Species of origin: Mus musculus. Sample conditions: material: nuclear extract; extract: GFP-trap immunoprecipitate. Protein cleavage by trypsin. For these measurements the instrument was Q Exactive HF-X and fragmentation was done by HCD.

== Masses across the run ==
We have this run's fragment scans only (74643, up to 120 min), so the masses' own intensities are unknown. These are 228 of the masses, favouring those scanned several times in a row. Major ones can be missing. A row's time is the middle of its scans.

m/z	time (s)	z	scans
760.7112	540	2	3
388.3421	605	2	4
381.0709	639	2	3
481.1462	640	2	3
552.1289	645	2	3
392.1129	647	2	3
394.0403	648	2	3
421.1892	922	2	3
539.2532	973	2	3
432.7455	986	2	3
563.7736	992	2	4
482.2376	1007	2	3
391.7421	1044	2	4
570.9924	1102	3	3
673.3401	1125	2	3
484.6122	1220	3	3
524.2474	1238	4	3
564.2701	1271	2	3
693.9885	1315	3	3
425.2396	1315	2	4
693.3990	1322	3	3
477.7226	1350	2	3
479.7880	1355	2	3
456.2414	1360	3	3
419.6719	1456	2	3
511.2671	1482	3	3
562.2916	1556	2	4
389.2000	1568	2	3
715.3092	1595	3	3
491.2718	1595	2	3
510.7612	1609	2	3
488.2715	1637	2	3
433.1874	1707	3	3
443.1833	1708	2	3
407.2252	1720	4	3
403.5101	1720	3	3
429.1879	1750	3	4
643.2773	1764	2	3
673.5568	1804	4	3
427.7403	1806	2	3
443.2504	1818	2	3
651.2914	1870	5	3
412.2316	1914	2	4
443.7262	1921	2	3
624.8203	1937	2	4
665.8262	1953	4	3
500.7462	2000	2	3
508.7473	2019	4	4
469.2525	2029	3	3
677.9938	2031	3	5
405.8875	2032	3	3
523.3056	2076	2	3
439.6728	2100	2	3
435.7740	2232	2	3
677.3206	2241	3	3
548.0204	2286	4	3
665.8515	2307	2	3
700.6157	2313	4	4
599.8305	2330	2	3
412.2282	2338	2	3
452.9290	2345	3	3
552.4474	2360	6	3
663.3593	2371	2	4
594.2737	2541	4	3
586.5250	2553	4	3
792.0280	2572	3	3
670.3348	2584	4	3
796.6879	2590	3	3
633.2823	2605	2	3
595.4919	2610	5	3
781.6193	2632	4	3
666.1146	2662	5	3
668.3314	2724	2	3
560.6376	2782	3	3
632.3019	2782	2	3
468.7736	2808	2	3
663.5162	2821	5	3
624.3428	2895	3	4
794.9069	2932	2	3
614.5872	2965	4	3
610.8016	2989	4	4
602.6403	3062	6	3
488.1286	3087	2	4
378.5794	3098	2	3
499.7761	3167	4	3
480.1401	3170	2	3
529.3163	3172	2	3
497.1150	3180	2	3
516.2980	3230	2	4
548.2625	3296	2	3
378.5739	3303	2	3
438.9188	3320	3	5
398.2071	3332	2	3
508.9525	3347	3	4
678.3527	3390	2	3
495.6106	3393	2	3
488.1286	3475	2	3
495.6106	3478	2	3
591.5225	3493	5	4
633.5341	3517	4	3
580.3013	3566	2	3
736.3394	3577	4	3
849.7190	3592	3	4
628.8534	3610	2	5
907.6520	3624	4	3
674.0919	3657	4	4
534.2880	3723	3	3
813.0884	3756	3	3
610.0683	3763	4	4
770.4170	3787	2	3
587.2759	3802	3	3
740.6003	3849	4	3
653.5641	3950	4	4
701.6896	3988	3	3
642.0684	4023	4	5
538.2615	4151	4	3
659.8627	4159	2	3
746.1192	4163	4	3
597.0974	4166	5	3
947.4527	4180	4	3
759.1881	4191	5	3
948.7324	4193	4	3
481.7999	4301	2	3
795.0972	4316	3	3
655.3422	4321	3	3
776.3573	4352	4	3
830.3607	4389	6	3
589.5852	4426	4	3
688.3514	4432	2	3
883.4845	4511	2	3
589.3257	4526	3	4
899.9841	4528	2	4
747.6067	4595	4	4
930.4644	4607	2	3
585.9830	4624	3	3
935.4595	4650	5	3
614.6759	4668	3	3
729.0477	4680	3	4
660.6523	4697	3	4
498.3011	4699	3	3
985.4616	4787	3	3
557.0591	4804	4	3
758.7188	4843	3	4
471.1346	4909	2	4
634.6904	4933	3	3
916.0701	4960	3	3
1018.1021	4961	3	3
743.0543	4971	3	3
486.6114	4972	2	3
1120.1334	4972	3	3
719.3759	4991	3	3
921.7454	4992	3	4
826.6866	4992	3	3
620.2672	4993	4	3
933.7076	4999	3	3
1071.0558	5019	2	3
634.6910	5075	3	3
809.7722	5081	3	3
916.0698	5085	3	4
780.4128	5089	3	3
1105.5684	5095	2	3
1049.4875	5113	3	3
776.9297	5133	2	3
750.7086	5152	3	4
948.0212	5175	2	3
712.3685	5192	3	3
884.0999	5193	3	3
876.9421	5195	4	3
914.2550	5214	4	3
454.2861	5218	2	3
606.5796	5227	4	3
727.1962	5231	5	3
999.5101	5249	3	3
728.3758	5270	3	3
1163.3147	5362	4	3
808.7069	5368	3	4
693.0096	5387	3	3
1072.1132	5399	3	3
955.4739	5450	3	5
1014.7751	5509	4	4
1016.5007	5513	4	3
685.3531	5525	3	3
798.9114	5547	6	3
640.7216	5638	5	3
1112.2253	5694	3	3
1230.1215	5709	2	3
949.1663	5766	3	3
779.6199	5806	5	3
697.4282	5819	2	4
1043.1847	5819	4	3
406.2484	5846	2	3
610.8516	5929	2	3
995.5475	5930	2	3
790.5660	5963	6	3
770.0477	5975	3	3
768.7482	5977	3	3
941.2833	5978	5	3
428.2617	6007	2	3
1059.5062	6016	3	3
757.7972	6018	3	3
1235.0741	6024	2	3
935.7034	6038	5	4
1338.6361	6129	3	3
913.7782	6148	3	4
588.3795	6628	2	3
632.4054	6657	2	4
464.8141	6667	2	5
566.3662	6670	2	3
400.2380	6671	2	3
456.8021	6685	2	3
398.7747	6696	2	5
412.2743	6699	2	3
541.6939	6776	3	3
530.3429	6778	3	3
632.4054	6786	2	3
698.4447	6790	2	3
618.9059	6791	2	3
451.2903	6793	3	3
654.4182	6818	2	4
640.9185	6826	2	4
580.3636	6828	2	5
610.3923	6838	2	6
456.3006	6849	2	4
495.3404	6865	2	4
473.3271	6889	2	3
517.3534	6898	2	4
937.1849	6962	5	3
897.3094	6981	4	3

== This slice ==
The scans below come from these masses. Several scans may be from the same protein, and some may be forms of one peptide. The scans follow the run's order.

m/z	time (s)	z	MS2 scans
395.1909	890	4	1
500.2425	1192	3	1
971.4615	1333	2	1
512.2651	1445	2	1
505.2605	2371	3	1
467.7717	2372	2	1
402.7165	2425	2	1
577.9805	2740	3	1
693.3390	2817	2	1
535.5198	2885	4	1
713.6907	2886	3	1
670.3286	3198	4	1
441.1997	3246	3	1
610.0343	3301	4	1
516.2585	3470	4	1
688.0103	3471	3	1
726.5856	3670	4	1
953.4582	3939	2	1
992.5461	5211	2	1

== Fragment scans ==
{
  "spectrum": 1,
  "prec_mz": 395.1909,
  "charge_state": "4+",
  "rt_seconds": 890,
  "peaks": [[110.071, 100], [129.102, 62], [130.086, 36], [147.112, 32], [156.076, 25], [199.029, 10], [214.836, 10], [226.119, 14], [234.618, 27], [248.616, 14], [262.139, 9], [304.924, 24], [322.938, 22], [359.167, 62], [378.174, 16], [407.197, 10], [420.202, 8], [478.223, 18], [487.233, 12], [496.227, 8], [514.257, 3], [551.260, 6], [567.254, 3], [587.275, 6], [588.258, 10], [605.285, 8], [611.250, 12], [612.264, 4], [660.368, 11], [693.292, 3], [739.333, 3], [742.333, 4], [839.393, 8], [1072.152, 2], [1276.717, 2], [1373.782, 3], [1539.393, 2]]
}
Proposed peptides:
1. RSDHDKPHQQSDK, secure, 99%
Peak identities:
147.112	y1
262.139	y2
605.285	y5
839.393	y7
420.202	y7²⁺
407.197	y10³⁺
359.167	b3
496.227	b4
248.616	b4²⁺
611.250	b5
487.233	b8²⁺
551.260	b9²⁺
129.102	y1-H2O
130.086	y1-NH3
587.275	y5-H2O
588.258	y5-NH3
693.292	int. PHQQSD
110.071	Imm-H

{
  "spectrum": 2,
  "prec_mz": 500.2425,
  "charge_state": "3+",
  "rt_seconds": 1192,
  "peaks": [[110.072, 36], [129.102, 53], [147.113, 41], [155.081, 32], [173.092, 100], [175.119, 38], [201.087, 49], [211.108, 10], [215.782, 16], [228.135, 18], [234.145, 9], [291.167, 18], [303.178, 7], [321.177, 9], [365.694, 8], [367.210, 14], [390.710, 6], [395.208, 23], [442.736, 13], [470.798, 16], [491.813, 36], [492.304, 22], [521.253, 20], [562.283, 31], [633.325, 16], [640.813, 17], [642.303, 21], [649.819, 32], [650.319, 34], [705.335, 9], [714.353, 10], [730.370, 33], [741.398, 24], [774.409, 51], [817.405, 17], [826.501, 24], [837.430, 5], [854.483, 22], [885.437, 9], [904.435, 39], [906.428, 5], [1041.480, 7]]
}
Proposed peptides:
1. AEGSLHSSPAGPSSSK, secure, 99%
Peak identities:
147.113	y1
234.145	y2
321.177	y3
562.283	y6
633.325	y7
730.370	y8
365.694	y8²⁺
817.405	y9
904.435	y10
521.253	y11²⁺
649.819	y14²⁺
201.087	b2
129.102	y1-H2O
640.813	y14-H2O²⁺
705.335	y15-H2O²⁺
173.092	a2
155.081	int. GP
110.072	Imm-H
650.319	y14²⁺ iso1

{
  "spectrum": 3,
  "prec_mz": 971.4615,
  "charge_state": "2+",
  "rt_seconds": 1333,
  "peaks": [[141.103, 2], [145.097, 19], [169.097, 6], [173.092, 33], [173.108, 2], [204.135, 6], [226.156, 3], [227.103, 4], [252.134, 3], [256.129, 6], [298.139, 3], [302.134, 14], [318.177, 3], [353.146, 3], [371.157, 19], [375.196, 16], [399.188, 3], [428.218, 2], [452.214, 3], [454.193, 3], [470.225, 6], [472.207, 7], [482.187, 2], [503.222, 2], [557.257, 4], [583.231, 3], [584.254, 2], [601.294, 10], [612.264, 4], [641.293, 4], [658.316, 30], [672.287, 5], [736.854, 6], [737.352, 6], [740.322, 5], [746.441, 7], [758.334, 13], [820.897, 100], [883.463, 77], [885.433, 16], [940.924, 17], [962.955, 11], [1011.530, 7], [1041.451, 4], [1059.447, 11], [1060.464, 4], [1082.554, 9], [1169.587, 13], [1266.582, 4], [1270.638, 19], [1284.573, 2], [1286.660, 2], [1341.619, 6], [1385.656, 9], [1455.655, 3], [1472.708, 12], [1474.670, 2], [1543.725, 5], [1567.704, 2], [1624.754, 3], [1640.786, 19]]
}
Proposed peptides:
1. TAEPASDTSAQPKGPEGNGK, secure, 99%
Peak identities:
204.135	y2
318.177	y3
375.196	y4
601.294	y6
658.316	y7
883.463	y9
1011.530	y10
1082.554	y11
1169.587	y12
1270.638	y13
1385.656	y14
1472.708	y15
736.854	y15²⁺
1543.725	y16
1640.786	y17
820.897	y17²⁺
173.092	b2
302.134	b3
399.188	b4
470.225	b5
557.257	b6
672.287	b7
1059.447	b11
1341.619	b14
1567.704	b16
1624.754	b17
641.293	y7-NH3
1455.655	y15-NH3
452.214	b5-H2O
1041.451	b11-H2O
1266.582	b13-H2O
145.097	a2
962.955	parent-NH3²⁺
141.103	int. PA-CO
169.097	int. PA
226.156	int. PK
227.103	int. EP
256.129	int. PAS
298.139	int. AEP
371.157	int. PASD
472.207	int. PASDT
737.352	y15²⁺ iso1

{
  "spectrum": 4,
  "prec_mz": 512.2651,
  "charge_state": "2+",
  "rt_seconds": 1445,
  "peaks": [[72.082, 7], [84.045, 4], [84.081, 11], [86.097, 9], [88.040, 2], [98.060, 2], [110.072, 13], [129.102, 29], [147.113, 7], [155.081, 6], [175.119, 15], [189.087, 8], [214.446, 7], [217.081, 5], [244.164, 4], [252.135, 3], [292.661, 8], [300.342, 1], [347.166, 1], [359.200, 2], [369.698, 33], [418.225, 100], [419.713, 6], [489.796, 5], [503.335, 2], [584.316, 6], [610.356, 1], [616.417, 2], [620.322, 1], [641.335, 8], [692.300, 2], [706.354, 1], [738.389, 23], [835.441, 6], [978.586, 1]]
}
Proposed peptides:
1. STPPGPPNTR, secure, 99%
Peak identities:
175.119	y1
584.316	y5
292.661	y5²⁺
641.335	y6
738.389	y7
369.698	y7²⁺
835.441	y8
418.225	y8²⁺
189.087	b2
155.081	int. PG
252.135	int. PPG

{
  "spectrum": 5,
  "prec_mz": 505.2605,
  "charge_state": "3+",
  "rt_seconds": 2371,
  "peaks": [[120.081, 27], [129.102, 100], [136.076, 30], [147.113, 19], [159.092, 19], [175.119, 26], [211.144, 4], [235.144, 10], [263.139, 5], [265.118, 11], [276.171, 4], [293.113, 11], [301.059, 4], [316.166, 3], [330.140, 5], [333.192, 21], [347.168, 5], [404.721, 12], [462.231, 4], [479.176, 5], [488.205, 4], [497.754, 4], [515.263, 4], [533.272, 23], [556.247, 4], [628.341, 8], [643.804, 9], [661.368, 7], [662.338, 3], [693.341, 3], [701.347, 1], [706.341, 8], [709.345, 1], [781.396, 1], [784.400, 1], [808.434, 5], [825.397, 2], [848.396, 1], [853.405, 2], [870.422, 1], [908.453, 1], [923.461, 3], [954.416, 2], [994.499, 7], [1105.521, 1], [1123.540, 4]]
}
Proposed peptides:
1. KVYEADFKAEWK, secure, 99%
Peak identities:
147.113	y1
333.192	y2
462.231	y3
533.272	y4
661.368	y5
808.434	y6
404.721	y6²⁺
923.461	y7
994.499	y8
497.754	y8²⁺
1123.540	y9
643.804	y10²⁺
693.341	y11²⁺
706.341	b6
853.405	b7
129.102	y1-H2O
316.166	y2-NH3
515.263	y4-H2O
1105.521	y9-H2O
211.144	b2-NH3
235.144	int. VY-CO
263.139	int. VY
265.118	int. YE-CO
276.171	int. FK
293.113	int. YE
479.176	int. YEAD
120.081	Imm-F
136.076	Imm-Y
159.092	Imm-W

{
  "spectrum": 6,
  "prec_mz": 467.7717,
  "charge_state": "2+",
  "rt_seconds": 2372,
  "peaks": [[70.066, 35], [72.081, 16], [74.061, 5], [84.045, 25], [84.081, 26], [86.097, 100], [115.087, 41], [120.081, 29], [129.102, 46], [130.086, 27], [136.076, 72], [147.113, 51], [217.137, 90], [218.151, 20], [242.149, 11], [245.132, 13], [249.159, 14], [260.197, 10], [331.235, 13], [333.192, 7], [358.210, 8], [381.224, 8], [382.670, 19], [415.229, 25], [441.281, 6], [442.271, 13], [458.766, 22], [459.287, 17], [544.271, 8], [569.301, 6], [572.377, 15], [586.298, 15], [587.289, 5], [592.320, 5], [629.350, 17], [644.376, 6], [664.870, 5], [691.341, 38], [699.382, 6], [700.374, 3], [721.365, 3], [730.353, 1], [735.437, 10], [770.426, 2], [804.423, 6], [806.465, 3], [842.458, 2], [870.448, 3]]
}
Proposed peptides:
1. QAYIQLAK, secure, 99%
Peak identities:
147.113	y1
218.151	y2
331.235	y3
459.287	y4
572.377	y5
735.437	y6
806.465	y7
129.102	y1-H2O
130.086	y1-NH3
441.281	y4-H2O
442.271	y4-NH3
586.298	b5-H2O
587.289	b5-NH3
699.382	b6-H2O
700.374	b6-NH3
770.426	b7-H2O
458.766	parent-H2O²⁺
242.149	int. IQ
84.045	Imm-Q-NH3
84.081	Imm-K-NH3
86.097	Imm-L/I
136.076	Imm-Y
Apparently also in the isolation window: MIFEGPNK/2 at m/z 468.24, with b2 245.132, y3 358.210, y4 415.229, y5 544.271, y6 691.341, y7 804.423

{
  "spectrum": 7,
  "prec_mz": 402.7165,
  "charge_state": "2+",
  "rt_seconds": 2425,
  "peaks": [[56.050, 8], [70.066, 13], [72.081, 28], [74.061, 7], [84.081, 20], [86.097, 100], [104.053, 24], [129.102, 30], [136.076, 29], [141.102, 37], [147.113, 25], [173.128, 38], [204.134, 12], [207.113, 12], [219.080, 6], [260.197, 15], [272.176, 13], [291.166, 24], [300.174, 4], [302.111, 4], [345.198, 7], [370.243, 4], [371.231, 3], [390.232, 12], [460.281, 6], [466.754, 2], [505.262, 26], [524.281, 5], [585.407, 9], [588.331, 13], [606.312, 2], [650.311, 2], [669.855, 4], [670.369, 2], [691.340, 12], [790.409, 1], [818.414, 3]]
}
Proposed peptides:
1. LWDVSGK, secure, 99%
Peak identities:
147.113	y1
204.134	y2
291.166	y3
390.232	y4
505.262	y5
691.340	y6
300.174	b2
129.102	y1-H2O
272.176	a2
302.111	int. WD
72.081	Imm-V
84.081	Imm-K-NH3
86.097	Imm-L/I

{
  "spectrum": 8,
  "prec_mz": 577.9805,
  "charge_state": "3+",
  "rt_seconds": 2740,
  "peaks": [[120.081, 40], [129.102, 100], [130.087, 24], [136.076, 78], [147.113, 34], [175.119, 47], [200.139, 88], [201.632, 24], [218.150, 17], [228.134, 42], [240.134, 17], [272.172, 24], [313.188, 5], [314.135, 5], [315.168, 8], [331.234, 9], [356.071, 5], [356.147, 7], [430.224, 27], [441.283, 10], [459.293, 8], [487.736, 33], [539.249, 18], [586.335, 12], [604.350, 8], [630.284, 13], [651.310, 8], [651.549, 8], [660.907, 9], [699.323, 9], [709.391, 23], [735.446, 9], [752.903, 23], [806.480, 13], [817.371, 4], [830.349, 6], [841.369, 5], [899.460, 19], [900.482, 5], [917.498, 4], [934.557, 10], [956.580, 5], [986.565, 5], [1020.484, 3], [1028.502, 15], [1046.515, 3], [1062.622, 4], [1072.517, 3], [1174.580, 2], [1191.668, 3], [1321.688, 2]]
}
Compared with scan 6, the neutral mass is about 797.39 Da heavier. The peaks in common include that scan's y1, y2, y3, y4, y6 and y7.
Proposed peptides:
1. NLSPEEKQAYIQLAK, secure, 99%
Peak identities:
147.113	y1
218.150	y2
331.234	y3
459.293	y4
735.446	y6
806.480	y7
1062.622	y9
1191.668	y10
709.391	y12²⁺
752.903	y13²⁺
228.134	b2
315.168	b3
129.102	y1-H2O
130.087	y1-NH3
441.283	y4-H2O
917.498	y8-NH3
200.139	a2
313.188	int. QLA
314.135	int. SPE
356.147	int. PEE
136.076	Imm-Y

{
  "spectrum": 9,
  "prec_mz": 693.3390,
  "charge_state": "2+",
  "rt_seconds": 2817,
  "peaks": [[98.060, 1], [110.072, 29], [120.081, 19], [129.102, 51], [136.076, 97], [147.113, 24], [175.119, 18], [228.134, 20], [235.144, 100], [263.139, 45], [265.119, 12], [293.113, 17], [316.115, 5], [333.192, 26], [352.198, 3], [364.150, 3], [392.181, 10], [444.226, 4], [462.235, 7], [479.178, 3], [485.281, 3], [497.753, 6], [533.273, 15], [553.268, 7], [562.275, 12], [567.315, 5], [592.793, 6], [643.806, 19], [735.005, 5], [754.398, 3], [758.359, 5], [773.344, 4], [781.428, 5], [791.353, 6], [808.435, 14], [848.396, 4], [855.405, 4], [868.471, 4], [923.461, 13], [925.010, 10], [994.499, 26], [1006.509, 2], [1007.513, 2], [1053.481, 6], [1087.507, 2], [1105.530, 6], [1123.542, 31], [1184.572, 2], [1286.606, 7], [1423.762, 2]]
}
Compared with scan 5, this peptide measures about 128.10 Da lighter. Recurring here: scan 5's y3, y4, y6, y7, y8, y8²⁺, y9 and y10²⁺.
Proposed peptides:
1. VYEADFKAEWK, secure, 99%
Peak identities:
147.113	y1
333.192	y2
462.235	y3
533.273	y4
808.435	y6
923.461	y7
994.499	y8
497.753	y8²⁺
1123.542	y9
562.275	y9²⁺
1286.606	y10
643.806	y10²⁺
263.139	b2
392.181	b3
1053.481	b9
129.102	y1-H2O
444.226	y3-H2O
1105.530	y9-H2O
553.268	y9-H2O²⁺
235.144	a2
265.119	int. YE-CO
293.113	int. YE
316.115	int. EAD
364.150	int. YEA
479.178	int. YEAD
120.081	Imm-F
136.076	Imm-Y

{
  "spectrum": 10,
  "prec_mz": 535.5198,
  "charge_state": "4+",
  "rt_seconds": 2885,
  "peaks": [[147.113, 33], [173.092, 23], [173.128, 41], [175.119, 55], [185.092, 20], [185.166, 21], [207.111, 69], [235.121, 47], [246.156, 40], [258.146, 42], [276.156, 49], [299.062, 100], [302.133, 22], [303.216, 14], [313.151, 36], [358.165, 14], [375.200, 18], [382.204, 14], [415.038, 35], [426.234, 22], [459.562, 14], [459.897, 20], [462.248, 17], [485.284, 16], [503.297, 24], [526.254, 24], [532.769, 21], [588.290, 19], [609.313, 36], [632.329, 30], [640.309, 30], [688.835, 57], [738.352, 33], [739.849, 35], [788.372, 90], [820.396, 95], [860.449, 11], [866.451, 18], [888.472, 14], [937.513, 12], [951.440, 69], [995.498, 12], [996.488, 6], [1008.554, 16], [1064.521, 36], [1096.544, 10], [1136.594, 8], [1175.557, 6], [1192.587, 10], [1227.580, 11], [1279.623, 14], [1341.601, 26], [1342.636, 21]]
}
Proposed peptides:
1. YKEQLTPSQLMGMEKEAR, secure, 99%
Peak identities:
175.119	y1
246.156	y2
375.200	y3
503.297	y4
632.329	y5
820.396	y7
951.440	y8
1064.521	y9
532.769	y9²⁺
1192.587	y10
1279.623	y11
640.309	y11²⁺
459.562	y12³⁺
382.204	b6²⁺
860.449	b7
688.835	b12²⁺
485.284	y4-H2O
1175.557	y10-NH3
588.290	y10-NH3²⁺
313.151	int. PSQ
426.234	int. PSQL
459.897	y12³⁺ iso1
Apparently also in the isolation window: YAETVPHNMTEKEFWTR/4 at m/z 535.50, with y3 462.248, y4 609.313, y5 738.352, y6 866.451, y7 995.498, y8 1096.544, y9 1227.580

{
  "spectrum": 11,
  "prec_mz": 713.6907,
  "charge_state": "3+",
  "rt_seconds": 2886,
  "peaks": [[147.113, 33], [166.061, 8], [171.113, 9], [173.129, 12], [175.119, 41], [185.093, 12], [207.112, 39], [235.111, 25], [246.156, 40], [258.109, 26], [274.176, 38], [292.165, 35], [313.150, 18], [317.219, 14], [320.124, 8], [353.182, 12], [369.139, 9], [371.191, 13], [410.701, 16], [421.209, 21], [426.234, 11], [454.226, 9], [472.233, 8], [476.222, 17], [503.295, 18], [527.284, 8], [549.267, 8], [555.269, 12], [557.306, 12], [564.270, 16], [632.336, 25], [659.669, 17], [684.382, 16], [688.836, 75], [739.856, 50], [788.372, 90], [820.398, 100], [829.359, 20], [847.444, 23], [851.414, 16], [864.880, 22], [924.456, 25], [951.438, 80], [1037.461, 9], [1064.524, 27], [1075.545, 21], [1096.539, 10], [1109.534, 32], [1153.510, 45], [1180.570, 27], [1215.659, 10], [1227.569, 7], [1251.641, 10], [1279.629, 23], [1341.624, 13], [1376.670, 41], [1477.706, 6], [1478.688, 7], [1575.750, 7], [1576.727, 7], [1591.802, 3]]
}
The same neutral mass as scan 10, in a different charge state and at about the same time. The peaks in common include scan 10's y1, y2, y4, y5, y7, y8 and y9.
Proposed peptides:
1. YKEQLTPSQLMGMEKEAR, secure, 99%
Peak identities:
175.119	y1
246.156	y2
503.295	y4
632.336	y5
820.398	y7
410.701	y7²⁺
951.438	y8
476.222	y8²⁺
1064.524	y9
1477.706	y13
924.456	y16²⁺
292.165	b2
421.209	b3
549.267	b4
1075.545	b9
851.414	y15-NH3²⁺
185.093	int. PS
258.109	int. EQ
313.150	int. PSQ
353.182	int. EQL-H2O
371.191	int. EQL
426.234	int. PSQL
Apparently also in the isolation window: RAQLSQYFDAVK/2 at m/z 713.38, with y1 147.113, y3 317.219, b6 684.382, b7 847.444, b9 1109.534, b10 1180.570

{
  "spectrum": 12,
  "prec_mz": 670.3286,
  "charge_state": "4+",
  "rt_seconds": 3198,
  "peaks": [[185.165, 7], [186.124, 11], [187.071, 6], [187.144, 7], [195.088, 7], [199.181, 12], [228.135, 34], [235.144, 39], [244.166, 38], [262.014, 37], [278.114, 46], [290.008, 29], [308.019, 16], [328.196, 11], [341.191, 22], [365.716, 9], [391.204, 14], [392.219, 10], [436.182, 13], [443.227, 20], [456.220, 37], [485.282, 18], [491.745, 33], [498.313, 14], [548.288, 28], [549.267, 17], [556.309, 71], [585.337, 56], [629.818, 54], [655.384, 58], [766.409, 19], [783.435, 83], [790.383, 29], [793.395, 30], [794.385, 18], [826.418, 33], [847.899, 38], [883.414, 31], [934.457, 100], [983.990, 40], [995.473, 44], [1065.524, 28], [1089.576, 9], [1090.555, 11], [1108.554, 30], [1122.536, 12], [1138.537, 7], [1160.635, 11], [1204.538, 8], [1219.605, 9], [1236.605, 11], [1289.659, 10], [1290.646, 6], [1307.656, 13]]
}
Proposed peptides:
1. SAYNIYVSESFQEAKDDSAQGKLK, probable, 90%
Peak identities:
1089.576	y10
1160.635	y11
1289.659	y12
826.418	y15²⁺
934.457	y17²⁺
983.990	y18²⁺
1065.524	y19²⁺
436.182	b4
549.267	b5
793.395	b7-H2O

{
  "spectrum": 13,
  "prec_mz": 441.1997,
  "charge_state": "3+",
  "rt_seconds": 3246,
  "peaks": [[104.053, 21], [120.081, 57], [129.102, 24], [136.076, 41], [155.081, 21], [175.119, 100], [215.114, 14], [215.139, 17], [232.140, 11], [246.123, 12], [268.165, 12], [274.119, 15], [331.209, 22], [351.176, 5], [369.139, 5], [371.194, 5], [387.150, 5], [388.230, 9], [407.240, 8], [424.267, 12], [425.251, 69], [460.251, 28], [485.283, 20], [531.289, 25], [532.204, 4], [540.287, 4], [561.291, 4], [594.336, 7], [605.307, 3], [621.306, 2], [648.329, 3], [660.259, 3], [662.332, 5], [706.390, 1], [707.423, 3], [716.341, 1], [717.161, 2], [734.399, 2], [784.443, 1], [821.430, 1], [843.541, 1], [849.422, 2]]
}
Proposed peptides:
1. SWEEQMAEVGR, secure, 99%
Peak identities:
175.119	y1
232.140	y2
331.209	y3
460.251	y4
531.289	y5
662.332	y6
274.119	b2
532.204	b4
660.259	b5
215.114	y2-NH3
246.123	a2
369.139	int. EEQ-H2O
387.150	int. EEQ
104.053	Imm-M

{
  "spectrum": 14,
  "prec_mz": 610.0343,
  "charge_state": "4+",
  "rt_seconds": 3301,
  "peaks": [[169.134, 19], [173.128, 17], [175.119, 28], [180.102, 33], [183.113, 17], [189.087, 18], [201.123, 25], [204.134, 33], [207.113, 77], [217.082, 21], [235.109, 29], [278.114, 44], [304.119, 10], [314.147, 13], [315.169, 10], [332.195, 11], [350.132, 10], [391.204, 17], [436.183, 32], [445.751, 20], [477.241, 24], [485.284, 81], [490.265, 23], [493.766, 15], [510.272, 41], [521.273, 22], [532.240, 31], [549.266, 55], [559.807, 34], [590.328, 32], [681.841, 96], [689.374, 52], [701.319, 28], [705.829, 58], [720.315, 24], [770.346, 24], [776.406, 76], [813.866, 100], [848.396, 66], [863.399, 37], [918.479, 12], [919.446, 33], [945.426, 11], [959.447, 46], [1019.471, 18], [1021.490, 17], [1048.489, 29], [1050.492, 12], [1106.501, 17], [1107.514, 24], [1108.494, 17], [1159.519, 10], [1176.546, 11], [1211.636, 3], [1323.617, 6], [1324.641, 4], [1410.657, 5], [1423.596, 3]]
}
Compared with scan 12, the neutral mass is about 241.18 Da lighter. The peaks in common include scan 12's b4 and b5. Moved by the same mass, divided by the ion's charge: scan 12's y11 to 919.446 (y9 here), y12 to 1048.489 (y10 here), y15²⁺ to 705.829 (y13²⁺ here), y17²⁺ to 813.866 (y15²⁺ here), y18²⁺ to 863.399 (y16²⁺ here).
Proposed peptides:
1. SAYNIYVSESFQEAKDDSAQGK, secure, 99%
Peak identities:
204.134	y2
332.195	y3
490.265	y5
720.315	y7
919.446	y9
1048.489	y10
1176.546	y11
1323.617	y12
1410.657	y13
705.829	y13²⁺
770.346	y14²⁺
813.866	y15²⁺
863.399	y16²⁺
436.183	b4
549.266	b5
315.169	y3-NH3
1159.519	y11-NH3
532.240	b5-NH3
1108.494	b20-H2O²⁺
521.273	a5

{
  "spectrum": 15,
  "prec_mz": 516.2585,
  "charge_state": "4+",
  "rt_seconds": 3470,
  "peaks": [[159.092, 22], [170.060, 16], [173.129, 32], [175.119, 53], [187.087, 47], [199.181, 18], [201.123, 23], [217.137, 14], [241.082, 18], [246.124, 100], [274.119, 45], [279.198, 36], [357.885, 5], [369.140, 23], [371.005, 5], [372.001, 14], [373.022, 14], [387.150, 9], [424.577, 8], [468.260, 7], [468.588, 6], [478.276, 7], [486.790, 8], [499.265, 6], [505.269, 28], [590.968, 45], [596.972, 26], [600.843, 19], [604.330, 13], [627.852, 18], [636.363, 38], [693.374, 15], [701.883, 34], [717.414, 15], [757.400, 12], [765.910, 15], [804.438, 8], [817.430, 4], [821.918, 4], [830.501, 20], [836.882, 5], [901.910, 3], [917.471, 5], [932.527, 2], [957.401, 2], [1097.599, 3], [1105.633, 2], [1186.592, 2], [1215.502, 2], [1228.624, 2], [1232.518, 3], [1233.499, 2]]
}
Proposed peptides:
1. SWEEQMAEVGRSDLIRR, secure, 99%
Peak identities:
175.119	y1
279.198	y4²⁺
486.790	y8²⁺
357.885	y9³⁺
600.843	y10²⁺
636.363	y11²⁺
424.577	y11³⁺
701.883	y12²⁺
468.260	y12³⁺
765.910	y13²⁺
596.972	y15³⁺
274.119	b2
478.276	y8-NH3²⁺
627.852	y11-NH3²⁺
693.374	y12-NH3²⁺
757.400	y13-NH3²⁺
821.918	y14-NH3²⁺
246.124	a2
369.140	int. EEQ-H2O
387.150	int. EEQ
159.092	Imm-W

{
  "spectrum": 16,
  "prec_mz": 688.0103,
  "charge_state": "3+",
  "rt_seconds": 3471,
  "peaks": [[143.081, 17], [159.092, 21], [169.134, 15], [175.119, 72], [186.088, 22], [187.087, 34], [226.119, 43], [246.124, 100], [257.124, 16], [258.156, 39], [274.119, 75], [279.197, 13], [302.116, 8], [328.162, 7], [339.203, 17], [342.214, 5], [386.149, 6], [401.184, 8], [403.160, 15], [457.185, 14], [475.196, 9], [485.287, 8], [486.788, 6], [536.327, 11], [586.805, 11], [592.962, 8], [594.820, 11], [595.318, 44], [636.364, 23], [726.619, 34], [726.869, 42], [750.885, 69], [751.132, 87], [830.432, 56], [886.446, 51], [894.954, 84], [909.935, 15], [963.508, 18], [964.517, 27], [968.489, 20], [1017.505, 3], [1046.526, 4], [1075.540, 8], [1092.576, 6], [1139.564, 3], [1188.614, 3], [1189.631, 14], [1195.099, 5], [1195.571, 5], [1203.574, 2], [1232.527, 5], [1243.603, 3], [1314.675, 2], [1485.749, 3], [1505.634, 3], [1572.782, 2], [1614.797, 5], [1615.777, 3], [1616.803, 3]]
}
The same neutral mass as scan 15, at another charge and at about the same time. The peaks in common include that scan's b2, y1, y4²⁺, y8²⁺ and y11²⁺.
Proposed peptides:
1. SWEEQMAEVGRSDLIRR, probable, 90%
Peak identities:
175.119	y1
279.197	y4²⁺
486.788	y8²⁺
536.327	y9²⁺
636.364	y11²⁺
830.432	y14²⁺
894.954	y15²⁺
274.119	b2
403.160	b3
1505.634	b13
886.446	y15-NH3²⁺
246.124	a2
159.092	Imm-W

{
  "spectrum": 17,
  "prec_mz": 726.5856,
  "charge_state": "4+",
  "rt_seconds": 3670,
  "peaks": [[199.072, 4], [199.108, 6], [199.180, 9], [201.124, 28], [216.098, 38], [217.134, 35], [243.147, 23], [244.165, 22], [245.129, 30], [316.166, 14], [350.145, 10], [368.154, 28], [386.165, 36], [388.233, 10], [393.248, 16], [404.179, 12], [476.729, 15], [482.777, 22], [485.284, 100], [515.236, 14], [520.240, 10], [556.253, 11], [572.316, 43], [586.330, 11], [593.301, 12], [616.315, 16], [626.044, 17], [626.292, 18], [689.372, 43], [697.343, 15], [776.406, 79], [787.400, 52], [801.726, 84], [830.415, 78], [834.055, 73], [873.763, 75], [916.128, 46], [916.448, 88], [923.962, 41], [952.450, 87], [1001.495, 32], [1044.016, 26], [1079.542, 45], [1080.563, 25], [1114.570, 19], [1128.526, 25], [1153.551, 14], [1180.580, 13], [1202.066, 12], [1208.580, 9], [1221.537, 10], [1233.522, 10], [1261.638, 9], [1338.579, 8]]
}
Proposed peptides:
1. TGTGSPFAGNS[Phospho]PAREGEQDAGSLKDVFK, probable, 85%
Peak identities:
393.248	y3
482.777	y9²⁺
697.343	y13²⁺
923.962	y17²⁺
616.315	y17³⁺
1128.526	y21²⁺
1202.066	y22²⁺
834.055	y23³⁺
404.179	b5
1044.016	y20-H3PO4²⁺
1079.542	y21-H3PO4²⁺
386.165	b5-H2O
216.098	int. GTG
316.166	int. PFA

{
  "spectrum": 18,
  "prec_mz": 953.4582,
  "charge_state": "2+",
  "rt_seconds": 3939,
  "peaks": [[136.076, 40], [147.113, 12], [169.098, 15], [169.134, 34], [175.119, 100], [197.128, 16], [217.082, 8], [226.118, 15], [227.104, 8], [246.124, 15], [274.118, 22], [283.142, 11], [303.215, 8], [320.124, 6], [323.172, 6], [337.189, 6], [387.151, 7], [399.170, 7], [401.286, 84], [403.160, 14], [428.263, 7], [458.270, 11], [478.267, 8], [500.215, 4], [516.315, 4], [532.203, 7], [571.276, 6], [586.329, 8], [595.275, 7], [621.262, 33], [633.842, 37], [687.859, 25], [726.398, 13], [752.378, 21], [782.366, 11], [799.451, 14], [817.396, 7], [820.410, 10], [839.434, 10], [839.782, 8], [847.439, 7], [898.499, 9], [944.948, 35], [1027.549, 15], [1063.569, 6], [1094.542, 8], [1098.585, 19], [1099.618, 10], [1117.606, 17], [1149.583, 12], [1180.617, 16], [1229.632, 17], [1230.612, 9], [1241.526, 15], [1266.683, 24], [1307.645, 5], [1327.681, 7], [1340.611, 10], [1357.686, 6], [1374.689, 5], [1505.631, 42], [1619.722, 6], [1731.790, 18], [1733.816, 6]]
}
Relative to scan 15, this peptide measures about 156.10 Da lighter. Recurring here: that scan's b2 and y1. Shifted by that mass, divided by the ion's charge: that scan's y13²⁺ to 687.859 (y12²⁺ here).
Proposed peptides:
1. SWEEQMAEVGRSDLIR, probable, 90%
Peak identities:
175.119	y1
401.286	y3
516.315	y4
458.270	y8²⁺
687.859	y12²⁺
752.378	y13²⁺
274.118	b2
403.160	b3
532.203	b4
1505.631	b13
1731.790	b15
799.451	y7-NH3
898.499	y8-NH3
1027.549	y9-NH3
1098.585	y10-NH3
1229.632	y11-NH3
1357.686	y12-NH3
246.124	a2
944.948	parent-NH3²⁺
387.151	int. EEQ

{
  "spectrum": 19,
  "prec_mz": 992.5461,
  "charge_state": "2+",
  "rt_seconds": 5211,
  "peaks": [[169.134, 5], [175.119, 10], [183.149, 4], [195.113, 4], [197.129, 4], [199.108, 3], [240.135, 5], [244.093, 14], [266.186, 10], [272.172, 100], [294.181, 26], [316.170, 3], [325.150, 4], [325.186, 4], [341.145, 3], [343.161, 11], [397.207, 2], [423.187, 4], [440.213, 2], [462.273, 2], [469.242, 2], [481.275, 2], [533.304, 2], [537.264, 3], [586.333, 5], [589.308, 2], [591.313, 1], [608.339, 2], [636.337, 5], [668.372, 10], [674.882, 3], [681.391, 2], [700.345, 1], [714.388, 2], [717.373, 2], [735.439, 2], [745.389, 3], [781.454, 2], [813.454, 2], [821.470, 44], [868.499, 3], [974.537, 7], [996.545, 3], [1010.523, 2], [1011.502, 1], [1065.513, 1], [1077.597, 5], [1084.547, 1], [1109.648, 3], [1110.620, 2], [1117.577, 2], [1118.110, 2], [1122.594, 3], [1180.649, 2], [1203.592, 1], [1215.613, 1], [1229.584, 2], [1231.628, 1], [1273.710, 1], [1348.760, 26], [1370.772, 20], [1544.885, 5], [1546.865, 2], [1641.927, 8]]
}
Proposed peptides:
1. QDVPPVPAALQSLPALDPR, secure, 99%
Peak identities:
175.119	y1
272.172	y2
668.372	y6
781.454	y7
868.499	y8
996.545	y9
1348.760	y13
674.882	y13²⁺
1544.885	y15
1641.927	y16
821.470	y16²⁺
244.093	b2
343.161	b3
440.213	b4
537.264	b5
636.337	b6
325.150	b3-H2O
423.187	b4-NH3
608.339	a6
169.134	int. VP-CO
195.113	int. PP
197.129	int. VP
240.135	int. PAA
294.181	int. VPP
397.207	int. PALD
462.273	int. PPVPA
481.275	int. PAALQ

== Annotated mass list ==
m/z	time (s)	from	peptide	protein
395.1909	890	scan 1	RSDHDKPHQQSDK	Zc3h4
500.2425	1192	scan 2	AEGSLHSSPAGPSSSK	Zc3h4
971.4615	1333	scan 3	TAEPASDTSAQPKGPEGNGK	Zc3h4
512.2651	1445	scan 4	STPPGPPNTR	Zc3h4
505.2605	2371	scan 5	KVYEADFKAEWK	Tfam
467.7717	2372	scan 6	QAYIQLAK	Tfam
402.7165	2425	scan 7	LWDVSGK	Wdr53
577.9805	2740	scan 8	NLSPEEKQAYIQLAK	Tfam
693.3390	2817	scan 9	VYEADFKAEWK	Tfam
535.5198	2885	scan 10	YKEQLTPSQLMGMEKEAR	Tfam
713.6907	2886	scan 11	YKEQLTPSQLMGMEKEAR	Tfam
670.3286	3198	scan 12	SAYNIYVSESFQEAKDDSAQGKLK	Tfam
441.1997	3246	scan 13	SWEEQMAEVGR	Tfam
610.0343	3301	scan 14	SAYNIYVSESFQEAKDDSAQGK	Tfam
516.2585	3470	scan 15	SWEEQMAEVGRSDLIRR	Tfam
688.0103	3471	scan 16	SWEEQMAEVGRSDLIRR	Tfam
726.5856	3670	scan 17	TGTGSPFAGNS[Phospho]PAREGEQDAGSLKDVFK	Zc3h4
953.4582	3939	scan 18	SWEEQMAEVGRSDLIR	Tfam
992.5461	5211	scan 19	QDVPPVPAALQSLPALDPR	Zc3h4

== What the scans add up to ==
- Scans 1, 2, 3, 4, 17 and 19: 6 peptides of Zinc finger CCCH domain-containing protein 4 (Zc3h4, Q6ZPZ3). These scans cover residues 377-389, 910-925, 999-1017, 1021-1030, 1161-1180 and 1266-1293 of its 1304 residues.
- Scans 5, 6, 8, 9, 10, 11, 12, 13, 14, 15, 16 and 18: 10 peptides of Transcription factor A, mitochondrial (Tfam, P40630). These scans cover residues 96-107, 116-133, 159-182, 190-204 and 216-232 of its 243 residues.